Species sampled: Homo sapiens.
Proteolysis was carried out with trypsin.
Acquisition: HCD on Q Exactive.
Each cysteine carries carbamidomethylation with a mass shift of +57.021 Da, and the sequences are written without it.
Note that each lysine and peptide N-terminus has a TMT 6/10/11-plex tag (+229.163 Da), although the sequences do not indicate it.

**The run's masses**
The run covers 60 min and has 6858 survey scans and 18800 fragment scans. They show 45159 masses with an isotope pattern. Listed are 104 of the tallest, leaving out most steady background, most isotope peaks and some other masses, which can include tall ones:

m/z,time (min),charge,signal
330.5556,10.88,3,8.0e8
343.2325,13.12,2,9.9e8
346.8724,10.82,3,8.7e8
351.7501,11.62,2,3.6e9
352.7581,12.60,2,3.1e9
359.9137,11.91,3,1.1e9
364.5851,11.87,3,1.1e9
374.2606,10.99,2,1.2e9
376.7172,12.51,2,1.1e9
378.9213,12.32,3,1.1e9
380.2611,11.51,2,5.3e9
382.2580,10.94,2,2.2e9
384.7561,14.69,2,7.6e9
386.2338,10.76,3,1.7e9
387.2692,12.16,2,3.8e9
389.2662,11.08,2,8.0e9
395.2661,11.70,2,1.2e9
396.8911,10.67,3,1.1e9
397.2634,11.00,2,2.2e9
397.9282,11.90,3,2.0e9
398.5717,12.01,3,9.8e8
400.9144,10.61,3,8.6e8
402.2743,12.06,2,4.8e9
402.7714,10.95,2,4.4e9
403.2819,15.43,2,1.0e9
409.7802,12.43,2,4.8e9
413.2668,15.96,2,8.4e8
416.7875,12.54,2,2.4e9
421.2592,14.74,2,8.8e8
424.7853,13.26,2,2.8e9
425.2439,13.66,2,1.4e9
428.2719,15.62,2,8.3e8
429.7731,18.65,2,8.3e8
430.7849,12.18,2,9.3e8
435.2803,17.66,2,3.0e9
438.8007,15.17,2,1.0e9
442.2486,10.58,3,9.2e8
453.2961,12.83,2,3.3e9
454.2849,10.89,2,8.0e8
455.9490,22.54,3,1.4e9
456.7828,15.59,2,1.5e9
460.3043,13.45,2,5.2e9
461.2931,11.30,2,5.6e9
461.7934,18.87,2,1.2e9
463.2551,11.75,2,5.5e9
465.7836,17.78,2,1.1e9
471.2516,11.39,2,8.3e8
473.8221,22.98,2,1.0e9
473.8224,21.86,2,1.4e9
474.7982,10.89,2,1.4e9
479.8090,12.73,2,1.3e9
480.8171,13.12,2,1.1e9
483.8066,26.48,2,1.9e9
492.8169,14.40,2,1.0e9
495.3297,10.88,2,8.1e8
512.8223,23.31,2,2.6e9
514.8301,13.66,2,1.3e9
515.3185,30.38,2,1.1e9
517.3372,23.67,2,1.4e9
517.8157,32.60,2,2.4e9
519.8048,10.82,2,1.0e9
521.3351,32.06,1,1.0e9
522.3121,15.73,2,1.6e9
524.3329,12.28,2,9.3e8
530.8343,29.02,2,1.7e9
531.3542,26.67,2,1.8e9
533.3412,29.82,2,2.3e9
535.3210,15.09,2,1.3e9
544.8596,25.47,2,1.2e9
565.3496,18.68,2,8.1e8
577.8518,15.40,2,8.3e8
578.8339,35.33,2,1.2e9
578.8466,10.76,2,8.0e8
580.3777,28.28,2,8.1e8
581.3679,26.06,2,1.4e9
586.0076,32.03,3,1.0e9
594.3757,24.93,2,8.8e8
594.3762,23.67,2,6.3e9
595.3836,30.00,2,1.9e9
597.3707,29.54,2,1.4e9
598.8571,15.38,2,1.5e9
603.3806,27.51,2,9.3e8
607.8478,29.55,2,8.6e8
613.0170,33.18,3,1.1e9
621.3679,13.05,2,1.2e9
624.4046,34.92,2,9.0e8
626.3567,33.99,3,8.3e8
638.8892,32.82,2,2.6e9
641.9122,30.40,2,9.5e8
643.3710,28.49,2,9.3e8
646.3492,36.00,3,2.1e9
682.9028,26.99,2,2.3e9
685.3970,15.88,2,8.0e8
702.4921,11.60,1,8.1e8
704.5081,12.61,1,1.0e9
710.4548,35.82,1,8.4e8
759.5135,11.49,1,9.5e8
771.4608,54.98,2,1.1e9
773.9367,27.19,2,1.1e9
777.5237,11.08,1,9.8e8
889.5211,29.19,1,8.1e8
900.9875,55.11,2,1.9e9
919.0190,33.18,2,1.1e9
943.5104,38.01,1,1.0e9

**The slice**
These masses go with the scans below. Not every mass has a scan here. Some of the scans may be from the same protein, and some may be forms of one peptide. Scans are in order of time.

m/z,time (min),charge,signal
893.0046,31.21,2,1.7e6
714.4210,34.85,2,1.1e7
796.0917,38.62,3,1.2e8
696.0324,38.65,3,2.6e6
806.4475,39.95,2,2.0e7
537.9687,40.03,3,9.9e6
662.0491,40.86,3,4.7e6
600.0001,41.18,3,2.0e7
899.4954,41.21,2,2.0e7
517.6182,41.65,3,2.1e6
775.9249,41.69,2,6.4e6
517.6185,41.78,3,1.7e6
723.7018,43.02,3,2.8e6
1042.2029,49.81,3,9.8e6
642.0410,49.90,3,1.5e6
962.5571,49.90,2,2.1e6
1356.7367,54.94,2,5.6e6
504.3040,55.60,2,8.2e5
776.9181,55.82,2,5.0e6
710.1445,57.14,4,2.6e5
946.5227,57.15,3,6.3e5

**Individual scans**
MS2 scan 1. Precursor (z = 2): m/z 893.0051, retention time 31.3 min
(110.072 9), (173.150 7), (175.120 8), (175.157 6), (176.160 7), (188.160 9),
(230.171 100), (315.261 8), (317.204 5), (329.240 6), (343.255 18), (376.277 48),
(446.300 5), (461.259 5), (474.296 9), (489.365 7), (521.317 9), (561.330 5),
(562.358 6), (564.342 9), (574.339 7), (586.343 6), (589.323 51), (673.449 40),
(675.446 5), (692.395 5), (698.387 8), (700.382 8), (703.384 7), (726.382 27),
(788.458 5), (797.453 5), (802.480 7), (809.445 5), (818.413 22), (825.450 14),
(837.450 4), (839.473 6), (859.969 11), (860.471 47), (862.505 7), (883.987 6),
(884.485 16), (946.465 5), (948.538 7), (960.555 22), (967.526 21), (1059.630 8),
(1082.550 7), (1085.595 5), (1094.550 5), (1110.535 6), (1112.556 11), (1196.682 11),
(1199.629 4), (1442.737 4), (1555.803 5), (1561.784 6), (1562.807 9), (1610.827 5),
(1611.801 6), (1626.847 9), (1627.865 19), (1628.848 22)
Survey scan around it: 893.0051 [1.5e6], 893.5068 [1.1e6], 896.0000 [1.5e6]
Annotated peaks: y1 +K 376.277; y2 +I 489.365; y4 +PS 673.449; y5 +E 802.480; y7 +GT 960.555; y8 +V 1059.630; y9 +H 1196.682; y11 +MD 1442.737; b1 +L 343.255; b2 +M 474.296; b3 +D 589.323; b4 +H 726.382; b5 +V 825.450; b8 +GTE 1112.556; y8-H2O++ 521.317; b8-H2O 1094.550; a1 315.261; a2 446.300; a3 561.330; a4 698.387; a5 797.453; parent-H2O++ 883.987; parent-NH3++ 884.485; imm H 110.072; whole tag 230.171
Peptide: LMDHVGTEPSIK
Match confidence: confident
From: Dolichyl-diphosphooligosaccharide--protein glycosyltransferase subunit 2 (RPN2, P04844)

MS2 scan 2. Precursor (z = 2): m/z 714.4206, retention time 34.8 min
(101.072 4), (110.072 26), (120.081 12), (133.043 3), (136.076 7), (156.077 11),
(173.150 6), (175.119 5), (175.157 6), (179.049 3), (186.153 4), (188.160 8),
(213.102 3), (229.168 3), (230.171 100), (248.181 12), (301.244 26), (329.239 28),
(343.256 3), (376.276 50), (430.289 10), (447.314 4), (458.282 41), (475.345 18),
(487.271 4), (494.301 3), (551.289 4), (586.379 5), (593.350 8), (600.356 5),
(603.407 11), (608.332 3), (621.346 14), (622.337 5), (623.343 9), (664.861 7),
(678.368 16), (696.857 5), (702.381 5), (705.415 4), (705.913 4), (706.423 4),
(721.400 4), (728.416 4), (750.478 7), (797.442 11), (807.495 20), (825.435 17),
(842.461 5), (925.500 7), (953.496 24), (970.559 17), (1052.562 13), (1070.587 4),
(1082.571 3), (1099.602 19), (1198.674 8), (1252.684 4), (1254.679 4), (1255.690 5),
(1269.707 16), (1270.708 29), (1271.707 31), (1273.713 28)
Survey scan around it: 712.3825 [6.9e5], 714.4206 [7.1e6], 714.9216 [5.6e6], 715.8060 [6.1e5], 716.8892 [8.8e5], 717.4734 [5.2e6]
Annotated peaks: y1 +K 376.276; y2 +V 475.345; y3 +Q 603.407; y4 +F 750.478; y5 +G 807.495; y6 +Y 970.559; y7 +E 1099.602; b1 +V 329.239; b2 +E 458.282; b3 +Y 621.346; b4 +G 678.368; b5 +F 825.435; b6 +Q 953.496; b7 +V 1052.562; y3-NH3 586.379; y7-NH3 1082.571; a1 301.244; a2 430.289; a3 593.350; a5 797.442; a6 925.500; parent-H2O++ 705.415; parent-NH3++ 705.913; imm Q 101.072; imm F 120.081; imm Y 136.076; whole tag 230.171
Peptide: VEYGFQVK
Match confidence: confident
From: Complement C4-A (C4A, P0C0L4) (or a close relative)

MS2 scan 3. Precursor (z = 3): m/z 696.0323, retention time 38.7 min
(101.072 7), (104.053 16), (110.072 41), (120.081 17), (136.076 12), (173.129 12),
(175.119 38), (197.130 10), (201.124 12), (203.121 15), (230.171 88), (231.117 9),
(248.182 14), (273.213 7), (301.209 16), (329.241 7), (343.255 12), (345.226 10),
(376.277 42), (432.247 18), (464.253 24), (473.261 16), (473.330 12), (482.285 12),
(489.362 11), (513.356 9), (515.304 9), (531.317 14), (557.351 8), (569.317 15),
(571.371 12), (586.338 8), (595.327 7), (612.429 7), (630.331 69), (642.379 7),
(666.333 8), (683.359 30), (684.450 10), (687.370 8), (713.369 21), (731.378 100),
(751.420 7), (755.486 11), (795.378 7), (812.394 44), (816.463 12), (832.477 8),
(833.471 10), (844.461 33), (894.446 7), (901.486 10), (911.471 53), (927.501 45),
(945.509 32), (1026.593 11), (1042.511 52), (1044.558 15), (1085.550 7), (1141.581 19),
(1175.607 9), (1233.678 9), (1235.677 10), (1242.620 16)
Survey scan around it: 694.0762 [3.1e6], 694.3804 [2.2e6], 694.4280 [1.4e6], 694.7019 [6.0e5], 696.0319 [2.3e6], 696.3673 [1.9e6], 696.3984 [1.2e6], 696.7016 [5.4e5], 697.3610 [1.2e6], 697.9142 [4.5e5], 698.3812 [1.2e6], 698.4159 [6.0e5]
Annotated peaks: y1 +R 175.119; y3 +GL 345.226; y4 +H 482.285; y5 +S 569.317; y6 +N 683.359; y8 +VE 911.471; y9 +M 1042.511; y10 +V 1141.581; y11 +T 1242.620; b3 +PST 515.304; b4 +D 630.331; b5 +T 731.378; b6 +I 844.461; b7 +T 945.509; y6-NH3 666.333; y7-NH3 795.378; y8-NH3 894.446; b5-H2O 713.369; b7-H2O 927.501; a6 816.463; internal TV-CO 173.129; internal TV 201.124; internal VM-CO 203.121; internal VM 231.117; imm M 104.053; imm H 110.072; whole tag 230.171
Peptide: PSTDTITVMVENSHGLR
Match confidence: confident
From: Complement C4-A (C4A, P0C0L4) (or a close relative)

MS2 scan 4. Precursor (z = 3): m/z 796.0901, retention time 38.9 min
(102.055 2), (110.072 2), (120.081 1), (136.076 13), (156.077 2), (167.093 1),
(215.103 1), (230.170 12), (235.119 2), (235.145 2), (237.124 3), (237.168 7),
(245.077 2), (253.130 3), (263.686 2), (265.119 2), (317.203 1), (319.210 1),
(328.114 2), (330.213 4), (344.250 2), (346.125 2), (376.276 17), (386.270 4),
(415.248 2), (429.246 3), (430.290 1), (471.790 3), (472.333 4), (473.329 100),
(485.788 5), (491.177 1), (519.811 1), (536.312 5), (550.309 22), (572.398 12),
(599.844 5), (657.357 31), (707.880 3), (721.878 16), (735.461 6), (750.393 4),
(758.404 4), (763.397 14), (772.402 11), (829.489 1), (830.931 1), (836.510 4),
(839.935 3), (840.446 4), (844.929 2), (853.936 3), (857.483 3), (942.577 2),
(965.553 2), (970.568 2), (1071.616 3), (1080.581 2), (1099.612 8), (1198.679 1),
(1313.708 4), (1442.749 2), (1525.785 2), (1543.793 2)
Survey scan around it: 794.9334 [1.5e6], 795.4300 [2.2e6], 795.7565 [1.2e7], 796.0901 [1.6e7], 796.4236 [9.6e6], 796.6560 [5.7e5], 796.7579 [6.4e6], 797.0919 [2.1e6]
Annotated peaks: nothing assigned
Peptide: unknown

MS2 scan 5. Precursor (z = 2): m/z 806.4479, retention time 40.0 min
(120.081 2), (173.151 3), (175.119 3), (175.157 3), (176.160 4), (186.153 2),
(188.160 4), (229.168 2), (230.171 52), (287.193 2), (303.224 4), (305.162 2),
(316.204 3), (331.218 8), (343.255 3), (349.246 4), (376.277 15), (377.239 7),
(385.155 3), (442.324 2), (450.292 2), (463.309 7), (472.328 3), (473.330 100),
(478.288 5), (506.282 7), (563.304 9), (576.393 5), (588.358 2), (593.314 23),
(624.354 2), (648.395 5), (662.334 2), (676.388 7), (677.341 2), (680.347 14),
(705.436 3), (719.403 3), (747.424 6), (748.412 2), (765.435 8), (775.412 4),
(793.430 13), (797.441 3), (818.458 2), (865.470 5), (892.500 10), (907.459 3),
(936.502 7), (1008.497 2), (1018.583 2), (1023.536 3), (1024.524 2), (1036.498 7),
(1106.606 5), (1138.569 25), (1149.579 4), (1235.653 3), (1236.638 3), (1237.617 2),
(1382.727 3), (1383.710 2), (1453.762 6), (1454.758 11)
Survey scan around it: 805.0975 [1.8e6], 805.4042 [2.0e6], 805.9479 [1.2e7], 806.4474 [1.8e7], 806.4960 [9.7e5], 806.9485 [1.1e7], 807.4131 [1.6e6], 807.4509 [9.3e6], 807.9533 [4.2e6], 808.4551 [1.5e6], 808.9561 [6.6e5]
Annotated peaks: y1 +K 376.277; y2 +S 463.309; y3 +I 576.393; y4 +E 705.436; y5 +C 865.470; y6 +A 936.502; y8 +GI 1106.606; y9 +E 1235.653; b1 +F 377.239; b2 +E 506.282; b3 +G 563.304; b4 +I 676.388; b5 +A 747.424; b6 +C 907.459; b7 +E 1036.498; b8 +I 1149.579; a1 349.246; a2 478.288; a4 648.395; parent-H2O++ 797.441; imm F 120.081; whole tag 230.171
Peptide: FEGIACEISK
Match confidence: confident
From: Complement component C9 (C9, P02748)

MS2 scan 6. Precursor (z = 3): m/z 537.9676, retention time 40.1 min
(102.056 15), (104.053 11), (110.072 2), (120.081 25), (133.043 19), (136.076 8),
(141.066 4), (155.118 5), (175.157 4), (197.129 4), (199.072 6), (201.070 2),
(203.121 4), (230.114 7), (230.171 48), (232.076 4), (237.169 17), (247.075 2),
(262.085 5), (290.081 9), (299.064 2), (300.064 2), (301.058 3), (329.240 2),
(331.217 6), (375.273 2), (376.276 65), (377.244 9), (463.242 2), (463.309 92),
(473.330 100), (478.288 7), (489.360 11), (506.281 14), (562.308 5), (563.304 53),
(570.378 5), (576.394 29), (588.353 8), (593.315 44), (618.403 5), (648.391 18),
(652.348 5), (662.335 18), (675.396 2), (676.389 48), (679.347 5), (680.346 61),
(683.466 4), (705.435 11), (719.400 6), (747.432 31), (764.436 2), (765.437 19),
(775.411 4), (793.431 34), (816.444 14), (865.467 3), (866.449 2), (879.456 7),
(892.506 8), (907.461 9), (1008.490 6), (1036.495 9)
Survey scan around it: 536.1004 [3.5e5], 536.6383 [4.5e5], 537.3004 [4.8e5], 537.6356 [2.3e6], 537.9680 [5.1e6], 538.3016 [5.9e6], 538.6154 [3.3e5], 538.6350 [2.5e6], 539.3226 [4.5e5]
Same neutral mass as scan 5, at another charge and at about the same time. The peaks in common include scan 5's b5, b6, b7, y1, y2, y3, y4 and y5.
Annotated peaks: y1 +K 376.276; y2 +S 463.309; y3 +I 576.394; y4 +E 705.435; y5 +C 865.467; b2 +FE 506.281; b3 +G 563.304; b4 +I 676.389; b5 +A 747.432; b6 +C 907.461; b7 +E 1036.495; a2 478.288; a4 648.391; internal AC 232.076; internal CE-CO 262.085; internal CE 290.081; imm E 102.056; imm F 120.081; imm C(cam) 133.043; whole tag 230.171
Peptide: FEGIACEISK
Match confidence: confident
From: Complement component C9 (C9, P02748)

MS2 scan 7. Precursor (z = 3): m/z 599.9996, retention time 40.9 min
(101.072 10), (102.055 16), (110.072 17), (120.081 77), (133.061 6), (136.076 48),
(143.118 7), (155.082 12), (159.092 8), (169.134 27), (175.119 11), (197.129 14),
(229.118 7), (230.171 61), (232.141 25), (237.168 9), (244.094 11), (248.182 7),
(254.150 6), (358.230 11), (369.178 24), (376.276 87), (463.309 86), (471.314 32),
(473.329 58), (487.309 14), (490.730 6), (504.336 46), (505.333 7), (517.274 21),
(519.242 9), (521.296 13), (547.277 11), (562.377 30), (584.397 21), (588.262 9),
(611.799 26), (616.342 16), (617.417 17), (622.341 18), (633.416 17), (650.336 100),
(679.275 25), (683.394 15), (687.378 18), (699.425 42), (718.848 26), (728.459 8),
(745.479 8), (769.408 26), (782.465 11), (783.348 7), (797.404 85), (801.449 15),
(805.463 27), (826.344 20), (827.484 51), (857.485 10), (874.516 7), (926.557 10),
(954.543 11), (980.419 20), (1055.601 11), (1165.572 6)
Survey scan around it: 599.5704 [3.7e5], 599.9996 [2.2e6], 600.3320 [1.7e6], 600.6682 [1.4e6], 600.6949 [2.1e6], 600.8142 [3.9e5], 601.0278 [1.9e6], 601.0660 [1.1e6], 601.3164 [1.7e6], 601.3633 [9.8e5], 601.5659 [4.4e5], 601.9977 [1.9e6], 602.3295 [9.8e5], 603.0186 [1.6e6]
Annotated peaks: y1 +K 376.276; y2 +S 463.309; y3 +V 562.377; y4 +A 633.416; y6 +GD 805.463; b3 +GSF 521.296; b4 +E 650.336; b5 +F 797.404; b9 1165.572; a4 622.341; a5 769.408; internal GDA 244.094; internal PVG 254.150; internal PVGD 369.178; imm E 102.055; imm F 120.081; whole tag 230.171
Peptide: GSFEFPVGDAVSK
Match confidence: confident
From: Complement C4-A (C4A, P0C0L4) (or a close relative)

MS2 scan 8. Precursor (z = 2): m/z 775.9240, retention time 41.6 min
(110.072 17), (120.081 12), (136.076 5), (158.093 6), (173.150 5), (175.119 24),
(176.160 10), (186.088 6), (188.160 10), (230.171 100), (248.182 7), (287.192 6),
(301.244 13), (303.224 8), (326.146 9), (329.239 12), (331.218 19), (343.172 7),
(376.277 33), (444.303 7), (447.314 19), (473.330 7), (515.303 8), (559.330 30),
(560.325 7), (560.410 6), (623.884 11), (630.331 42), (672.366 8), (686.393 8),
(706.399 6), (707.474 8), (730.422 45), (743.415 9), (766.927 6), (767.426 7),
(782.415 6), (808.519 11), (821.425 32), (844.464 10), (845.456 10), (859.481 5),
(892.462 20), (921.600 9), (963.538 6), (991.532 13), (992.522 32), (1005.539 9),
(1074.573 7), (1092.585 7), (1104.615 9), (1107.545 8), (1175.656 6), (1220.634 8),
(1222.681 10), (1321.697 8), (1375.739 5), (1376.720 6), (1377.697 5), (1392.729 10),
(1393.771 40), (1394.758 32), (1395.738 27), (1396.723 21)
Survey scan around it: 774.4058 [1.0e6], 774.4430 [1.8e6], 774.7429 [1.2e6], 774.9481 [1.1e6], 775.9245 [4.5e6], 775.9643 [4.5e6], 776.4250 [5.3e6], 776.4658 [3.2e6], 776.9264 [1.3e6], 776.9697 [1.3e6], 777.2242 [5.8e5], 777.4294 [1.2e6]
Annotated peaks: y1 +R 175.119; y7 730.422; y8 +D 845.456; y9 +F 992.522; y10 +D 1107.545; y11 +L 1220.634; b1 +T 331.218; b2 +L 444.303; b3 +D 559.330; b4 +F 706.399; b5 +D 821.425; b6 +A 892.462; b7 +L 1005.539; b8 +S 1092.585; b11 +VGQ 1376.720; y1-NH3 158.093; y3-NH3 343.172; b8-H2O 1074.573; a1 303.224; imm F 120.081; whole tag 230.171
Peptide: TLDFDALSVGQR
Match confidence: confident
From: Isoform LCRMP-4 of Dihydropyrimidinase-related protein 3 (DPYSL3, Q14195-2)

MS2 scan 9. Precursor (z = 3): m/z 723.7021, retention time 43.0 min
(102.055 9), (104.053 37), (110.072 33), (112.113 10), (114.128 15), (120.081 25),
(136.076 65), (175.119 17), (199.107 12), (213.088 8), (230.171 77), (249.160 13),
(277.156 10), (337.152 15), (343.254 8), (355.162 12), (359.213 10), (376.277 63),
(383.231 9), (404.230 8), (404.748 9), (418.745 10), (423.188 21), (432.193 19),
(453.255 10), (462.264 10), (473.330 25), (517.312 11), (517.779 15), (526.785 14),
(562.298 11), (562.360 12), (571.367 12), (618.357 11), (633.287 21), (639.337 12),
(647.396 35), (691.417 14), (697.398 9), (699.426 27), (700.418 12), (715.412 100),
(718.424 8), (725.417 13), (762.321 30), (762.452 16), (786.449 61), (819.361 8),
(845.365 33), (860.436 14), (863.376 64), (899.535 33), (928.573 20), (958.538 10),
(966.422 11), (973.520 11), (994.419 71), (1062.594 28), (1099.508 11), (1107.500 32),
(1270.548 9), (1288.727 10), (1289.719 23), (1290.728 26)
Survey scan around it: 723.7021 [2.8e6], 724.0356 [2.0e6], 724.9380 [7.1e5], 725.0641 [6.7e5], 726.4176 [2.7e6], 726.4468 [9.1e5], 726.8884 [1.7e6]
Annotated peaks: y1 +R 175.119; y4 +AAS 404.230; y5 +L 517.312; y6 +T 618.357; y7 +P 715.412; y8 +A 786.449; y9 +L 899.535; y10 +Y 1062.594; b4 633.287; b5 +Q(deam) 762.321; b6 +T 863.376; b7 +M 994.419; b8 +I 1107.500; y7-H2O 697.398; b6-H2O 845.365; a7 966.422; internal PT 199.107; internal IY-CO 249.160; internal IY 277.156; internal LAPT 383.231; imm E 102.055; imm M 104.053; imm Y 136.076; whole tag 230.171
Peptide: GCGEQ(deam)TMIYLAPTLAASR
Match confidence: confident
From: Complement C4-A (C4A, P0C0L4) (or a close relative)

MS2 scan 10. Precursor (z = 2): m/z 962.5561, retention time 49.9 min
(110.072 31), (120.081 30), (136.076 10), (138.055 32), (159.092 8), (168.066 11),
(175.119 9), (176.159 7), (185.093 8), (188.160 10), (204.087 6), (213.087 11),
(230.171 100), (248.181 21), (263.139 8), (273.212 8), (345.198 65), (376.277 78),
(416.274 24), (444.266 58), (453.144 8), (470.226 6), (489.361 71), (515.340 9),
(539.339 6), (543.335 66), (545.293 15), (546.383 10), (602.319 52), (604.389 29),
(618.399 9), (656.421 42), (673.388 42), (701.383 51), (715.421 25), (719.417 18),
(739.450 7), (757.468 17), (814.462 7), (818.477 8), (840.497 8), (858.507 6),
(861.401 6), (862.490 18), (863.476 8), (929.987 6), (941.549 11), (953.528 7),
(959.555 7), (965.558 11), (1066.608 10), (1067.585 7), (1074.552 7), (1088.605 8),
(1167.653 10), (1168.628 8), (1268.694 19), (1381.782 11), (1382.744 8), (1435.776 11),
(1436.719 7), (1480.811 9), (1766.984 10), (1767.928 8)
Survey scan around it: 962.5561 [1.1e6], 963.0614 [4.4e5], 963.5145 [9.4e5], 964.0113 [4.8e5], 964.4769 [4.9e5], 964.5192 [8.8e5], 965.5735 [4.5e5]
Annotated peaks: y1 +K 376.277; y2 +I 489.361; y3 +D 604.389; y4 +D 719.417; y5 +V 818.477; y6 +F 965.558; y7 +T 1066.608; y8 +T 1167.653; y9 +T 1268.694; y10 +L 1381.782; b1 +D 345.198; b2 +V 444.266; b3 +V 543.335; b4 +L 656.421; b5 +T 757.468; b6 +T 858.507; b7 +T 959.555; b5-H2O 739.450; b6-H2O 840.497; b7-H2O 941.549; a2 416.274; a3 515.340; imm F 120.081; whole tag 230.171
Peptide: DVVLTTTFVDDIK
Match confidence: confident
From: Complement component C9 (C9, P02748)

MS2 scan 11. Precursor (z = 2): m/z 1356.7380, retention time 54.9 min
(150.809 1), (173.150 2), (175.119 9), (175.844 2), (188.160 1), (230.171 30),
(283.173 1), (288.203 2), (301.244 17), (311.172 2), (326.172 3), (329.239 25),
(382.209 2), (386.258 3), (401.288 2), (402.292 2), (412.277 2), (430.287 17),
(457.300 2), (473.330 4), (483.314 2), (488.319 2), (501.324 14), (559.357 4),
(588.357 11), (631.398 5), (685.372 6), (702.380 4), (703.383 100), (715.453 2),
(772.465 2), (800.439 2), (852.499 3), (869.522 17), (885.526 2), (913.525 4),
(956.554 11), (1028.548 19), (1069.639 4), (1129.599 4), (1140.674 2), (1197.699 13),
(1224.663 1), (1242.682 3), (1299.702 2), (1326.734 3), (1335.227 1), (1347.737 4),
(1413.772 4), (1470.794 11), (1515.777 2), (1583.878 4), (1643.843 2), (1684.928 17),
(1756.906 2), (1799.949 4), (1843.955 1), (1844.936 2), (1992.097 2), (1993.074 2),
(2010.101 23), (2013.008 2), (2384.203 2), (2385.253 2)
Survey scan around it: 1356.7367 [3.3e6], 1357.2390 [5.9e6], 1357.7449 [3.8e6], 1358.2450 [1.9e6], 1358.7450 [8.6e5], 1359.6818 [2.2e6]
Annotated peaks: y1 +R 175.119; y2 +L 288.203; y3 +L 401.288; y4 +S 488.319; y5 +A 559.357; y7 +GV 715.453; y8 +G 772.465; y9 +P 869.522; y10 +S 956.554; y11 +L 1069.639; y12 +A 1140.674; y13 +G 1197.699; y14 +E 1326.734; y15 +S 1413.772; y16 +G 1470.794; y17 +L 1583.878; y18 +T 1684.928; y19 +D 1799.949; y21 +PL 2010.101; b1 +V 329.239; b2 +T 430.287; b3 +A 501.324; b4 +S 588.357; b5 +D 703.383; b6 +P 800.439; b7 +L 913.525; b8 +D 1028.548; b9 +T 1129.599; b10 +L 1242.682; b11 +G 1299.702; b13 +SE 1515.777; b15 +GA 1643.843; b16 +L 1756.906; b17 +S 1843.955; y9-NH3 852.499; y21-H2O 1992.097; y21-NH3 1993.074; b2-H2O 412.277; b3-H2O 483.314; b5-H2O 685.372; b10-H2O 1224.663; a1 301.244; a2 402.292; a3 473.330; a7 885.526; parent-H2O++ 1347.737; internal PGGV 311.172; internal DPL 326.172; internal PGGVA 382.209; whole tag 230.171
Peptide: VTASDPLDTLGSEGALSPGGVASLLR
Match confidence: confident
From: Complement C4-A (C4A, P0C0L4) (or a close relative)

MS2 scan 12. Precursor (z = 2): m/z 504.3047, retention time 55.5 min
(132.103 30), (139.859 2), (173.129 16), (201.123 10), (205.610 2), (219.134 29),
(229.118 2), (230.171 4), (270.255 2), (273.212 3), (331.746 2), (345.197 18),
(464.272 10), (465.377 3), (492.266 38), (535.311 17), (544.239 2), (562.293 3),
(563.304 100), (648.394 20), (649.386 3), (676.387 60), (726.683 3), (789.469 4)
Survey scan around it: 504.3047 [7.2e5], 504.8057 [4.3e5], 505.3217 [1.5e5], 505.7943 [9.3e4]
Annotated peaks: y1 +L 132.103; y2 +S 219.134; b1 +D 345.197; b2 +F 492.266; b3 +A 563.304; b4 +L 676.387; b5 +L 789.469; y2-H2O 201.123; a2 464.272; a3 535.311; a4 648.394; whole tag 230.171
Peptide: DFALLSL
Match confidence: confident
From: Complement C4-A (C4A, P0C0L4) (or a close relative)

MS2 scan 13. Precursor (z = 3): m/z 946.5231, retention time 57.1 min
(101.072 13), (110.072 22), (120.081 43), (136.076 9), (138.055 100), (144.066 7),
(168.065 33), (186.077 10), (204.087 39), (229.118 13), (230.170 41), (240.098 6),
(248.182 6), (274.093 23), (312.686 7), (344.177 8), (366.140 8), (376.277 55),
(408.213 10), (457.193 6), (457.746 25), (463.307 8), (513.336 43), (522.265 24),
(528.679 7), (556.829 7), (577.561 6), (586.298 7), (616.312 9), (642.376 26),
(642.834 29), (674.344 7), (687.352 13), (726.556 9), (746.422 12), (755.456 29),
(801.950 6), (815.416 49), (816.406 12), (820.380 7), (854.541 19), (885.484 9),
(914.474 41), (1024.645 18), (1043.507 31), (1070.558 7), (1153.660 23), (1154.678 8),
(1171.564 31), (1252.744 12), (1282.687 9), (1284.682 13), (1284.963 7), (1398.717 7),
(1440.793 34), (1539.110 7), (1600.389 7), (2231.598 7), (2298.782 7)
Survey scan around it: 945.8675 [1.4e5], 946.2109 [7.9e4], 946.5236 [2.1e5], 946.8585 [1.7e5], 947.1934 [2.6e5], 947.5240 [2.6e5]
Annotated peaks: y1 +K 376.277; y2 +H 513.336; y3 +E 642.376; y4 +L 755.456; y5 +V 854.541; y7 +GL 1024.645; y8 +E 1153.660; y9 +V 1252.744; y11 +GM 1440.793; b3 +EQE 616.312; b4 +A 687.352; b5 +Q 815.416; b6 +V 914.474; b7 +E 1043.507; b8 +Q 1171.564; b9 +L 1284.682; y3-H2O++ 312.686; internal VE 229.118; imm Q 101.072; imm H 110.072; whole tag 230.170
Peptide: EQEAQVEQLLGMVEGLVLEHK
Match confidence: confident
From: GTPase IMAP family member 1 (GIMAP1, Q8WWP7)

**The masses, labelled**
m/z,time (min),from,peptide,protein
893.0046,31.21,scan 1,LMDHVGTEPSIK,RPN2
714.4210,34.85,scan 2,VEYGFQVK,C4A (or a close relative)
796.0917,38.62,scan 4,unknown,-
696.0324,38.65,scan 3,PSTDTITVMVENSHGLR,C4A (or a close relative)
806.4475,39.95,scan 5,FEGIACEISK,C9
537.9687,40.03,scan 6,FEGIACEISK,C9
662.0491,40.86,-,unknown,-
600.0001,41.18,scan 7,GSFEFPVGDAVSK,C4A (or a close relative)
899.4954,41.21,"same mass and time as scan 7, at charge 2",GSFEFPVGDAVSK,C4A (or a close relative)
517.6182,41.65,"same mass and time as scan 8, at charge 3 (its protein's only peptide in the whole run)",TLDFDALSVGQR,DPYSL3 (rests on one peptide)
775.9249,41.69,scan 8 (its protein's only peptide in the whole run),TLDFDALSVGQR,DPYSL3 (rests on one peptide)
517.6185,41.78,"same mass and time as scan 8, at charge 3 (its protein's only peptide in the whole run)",TLDFDALSVGQR,DPYSL3 (rests on one peptide)
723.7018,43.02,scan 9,GCGEQ(deam)TMIYLAPTLAASR,C4A (or a close relative)
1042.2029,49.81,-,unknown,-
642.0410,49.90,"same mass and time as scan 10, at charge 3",DVVLTTTFVDDIK,C9
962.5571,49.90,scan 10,DVVLTTTFVDDIK,C9
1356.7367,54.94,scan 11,VTASDPLDTLGSEGALSPGGVASLLR,C4A (or a close relative)
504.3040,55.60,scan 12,DFALLSL,C4A (or a close relative)
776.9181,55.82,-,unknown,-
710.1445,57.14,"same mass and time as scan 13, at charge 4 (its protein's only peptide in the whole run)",EQEAQVEQLLGMVEGLVLEHK,GIMAP1 (rests on one peptide)
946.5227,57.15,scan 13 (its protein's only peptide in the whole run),EQEAQVEQLLGMVEGLVLEHK,GIMAP1 (rests on one peptide)

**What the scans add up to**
- Scans 2, 3, 7, 9, 11 and 12: 6 peptides of Complement C4-A (C4A, P0C0L4). These scans cover residues 81-87, 169-185, 917-929, 980-1005, 1009-1026 and 1623-1630 of its 1744 residues. Each could also come from a close relative.
- Scans 5, 6 and 10: 2 peptides of Complement component C9 (C9, P02748). These scans cover residues 312-324 and 534-543 of its 559 residues.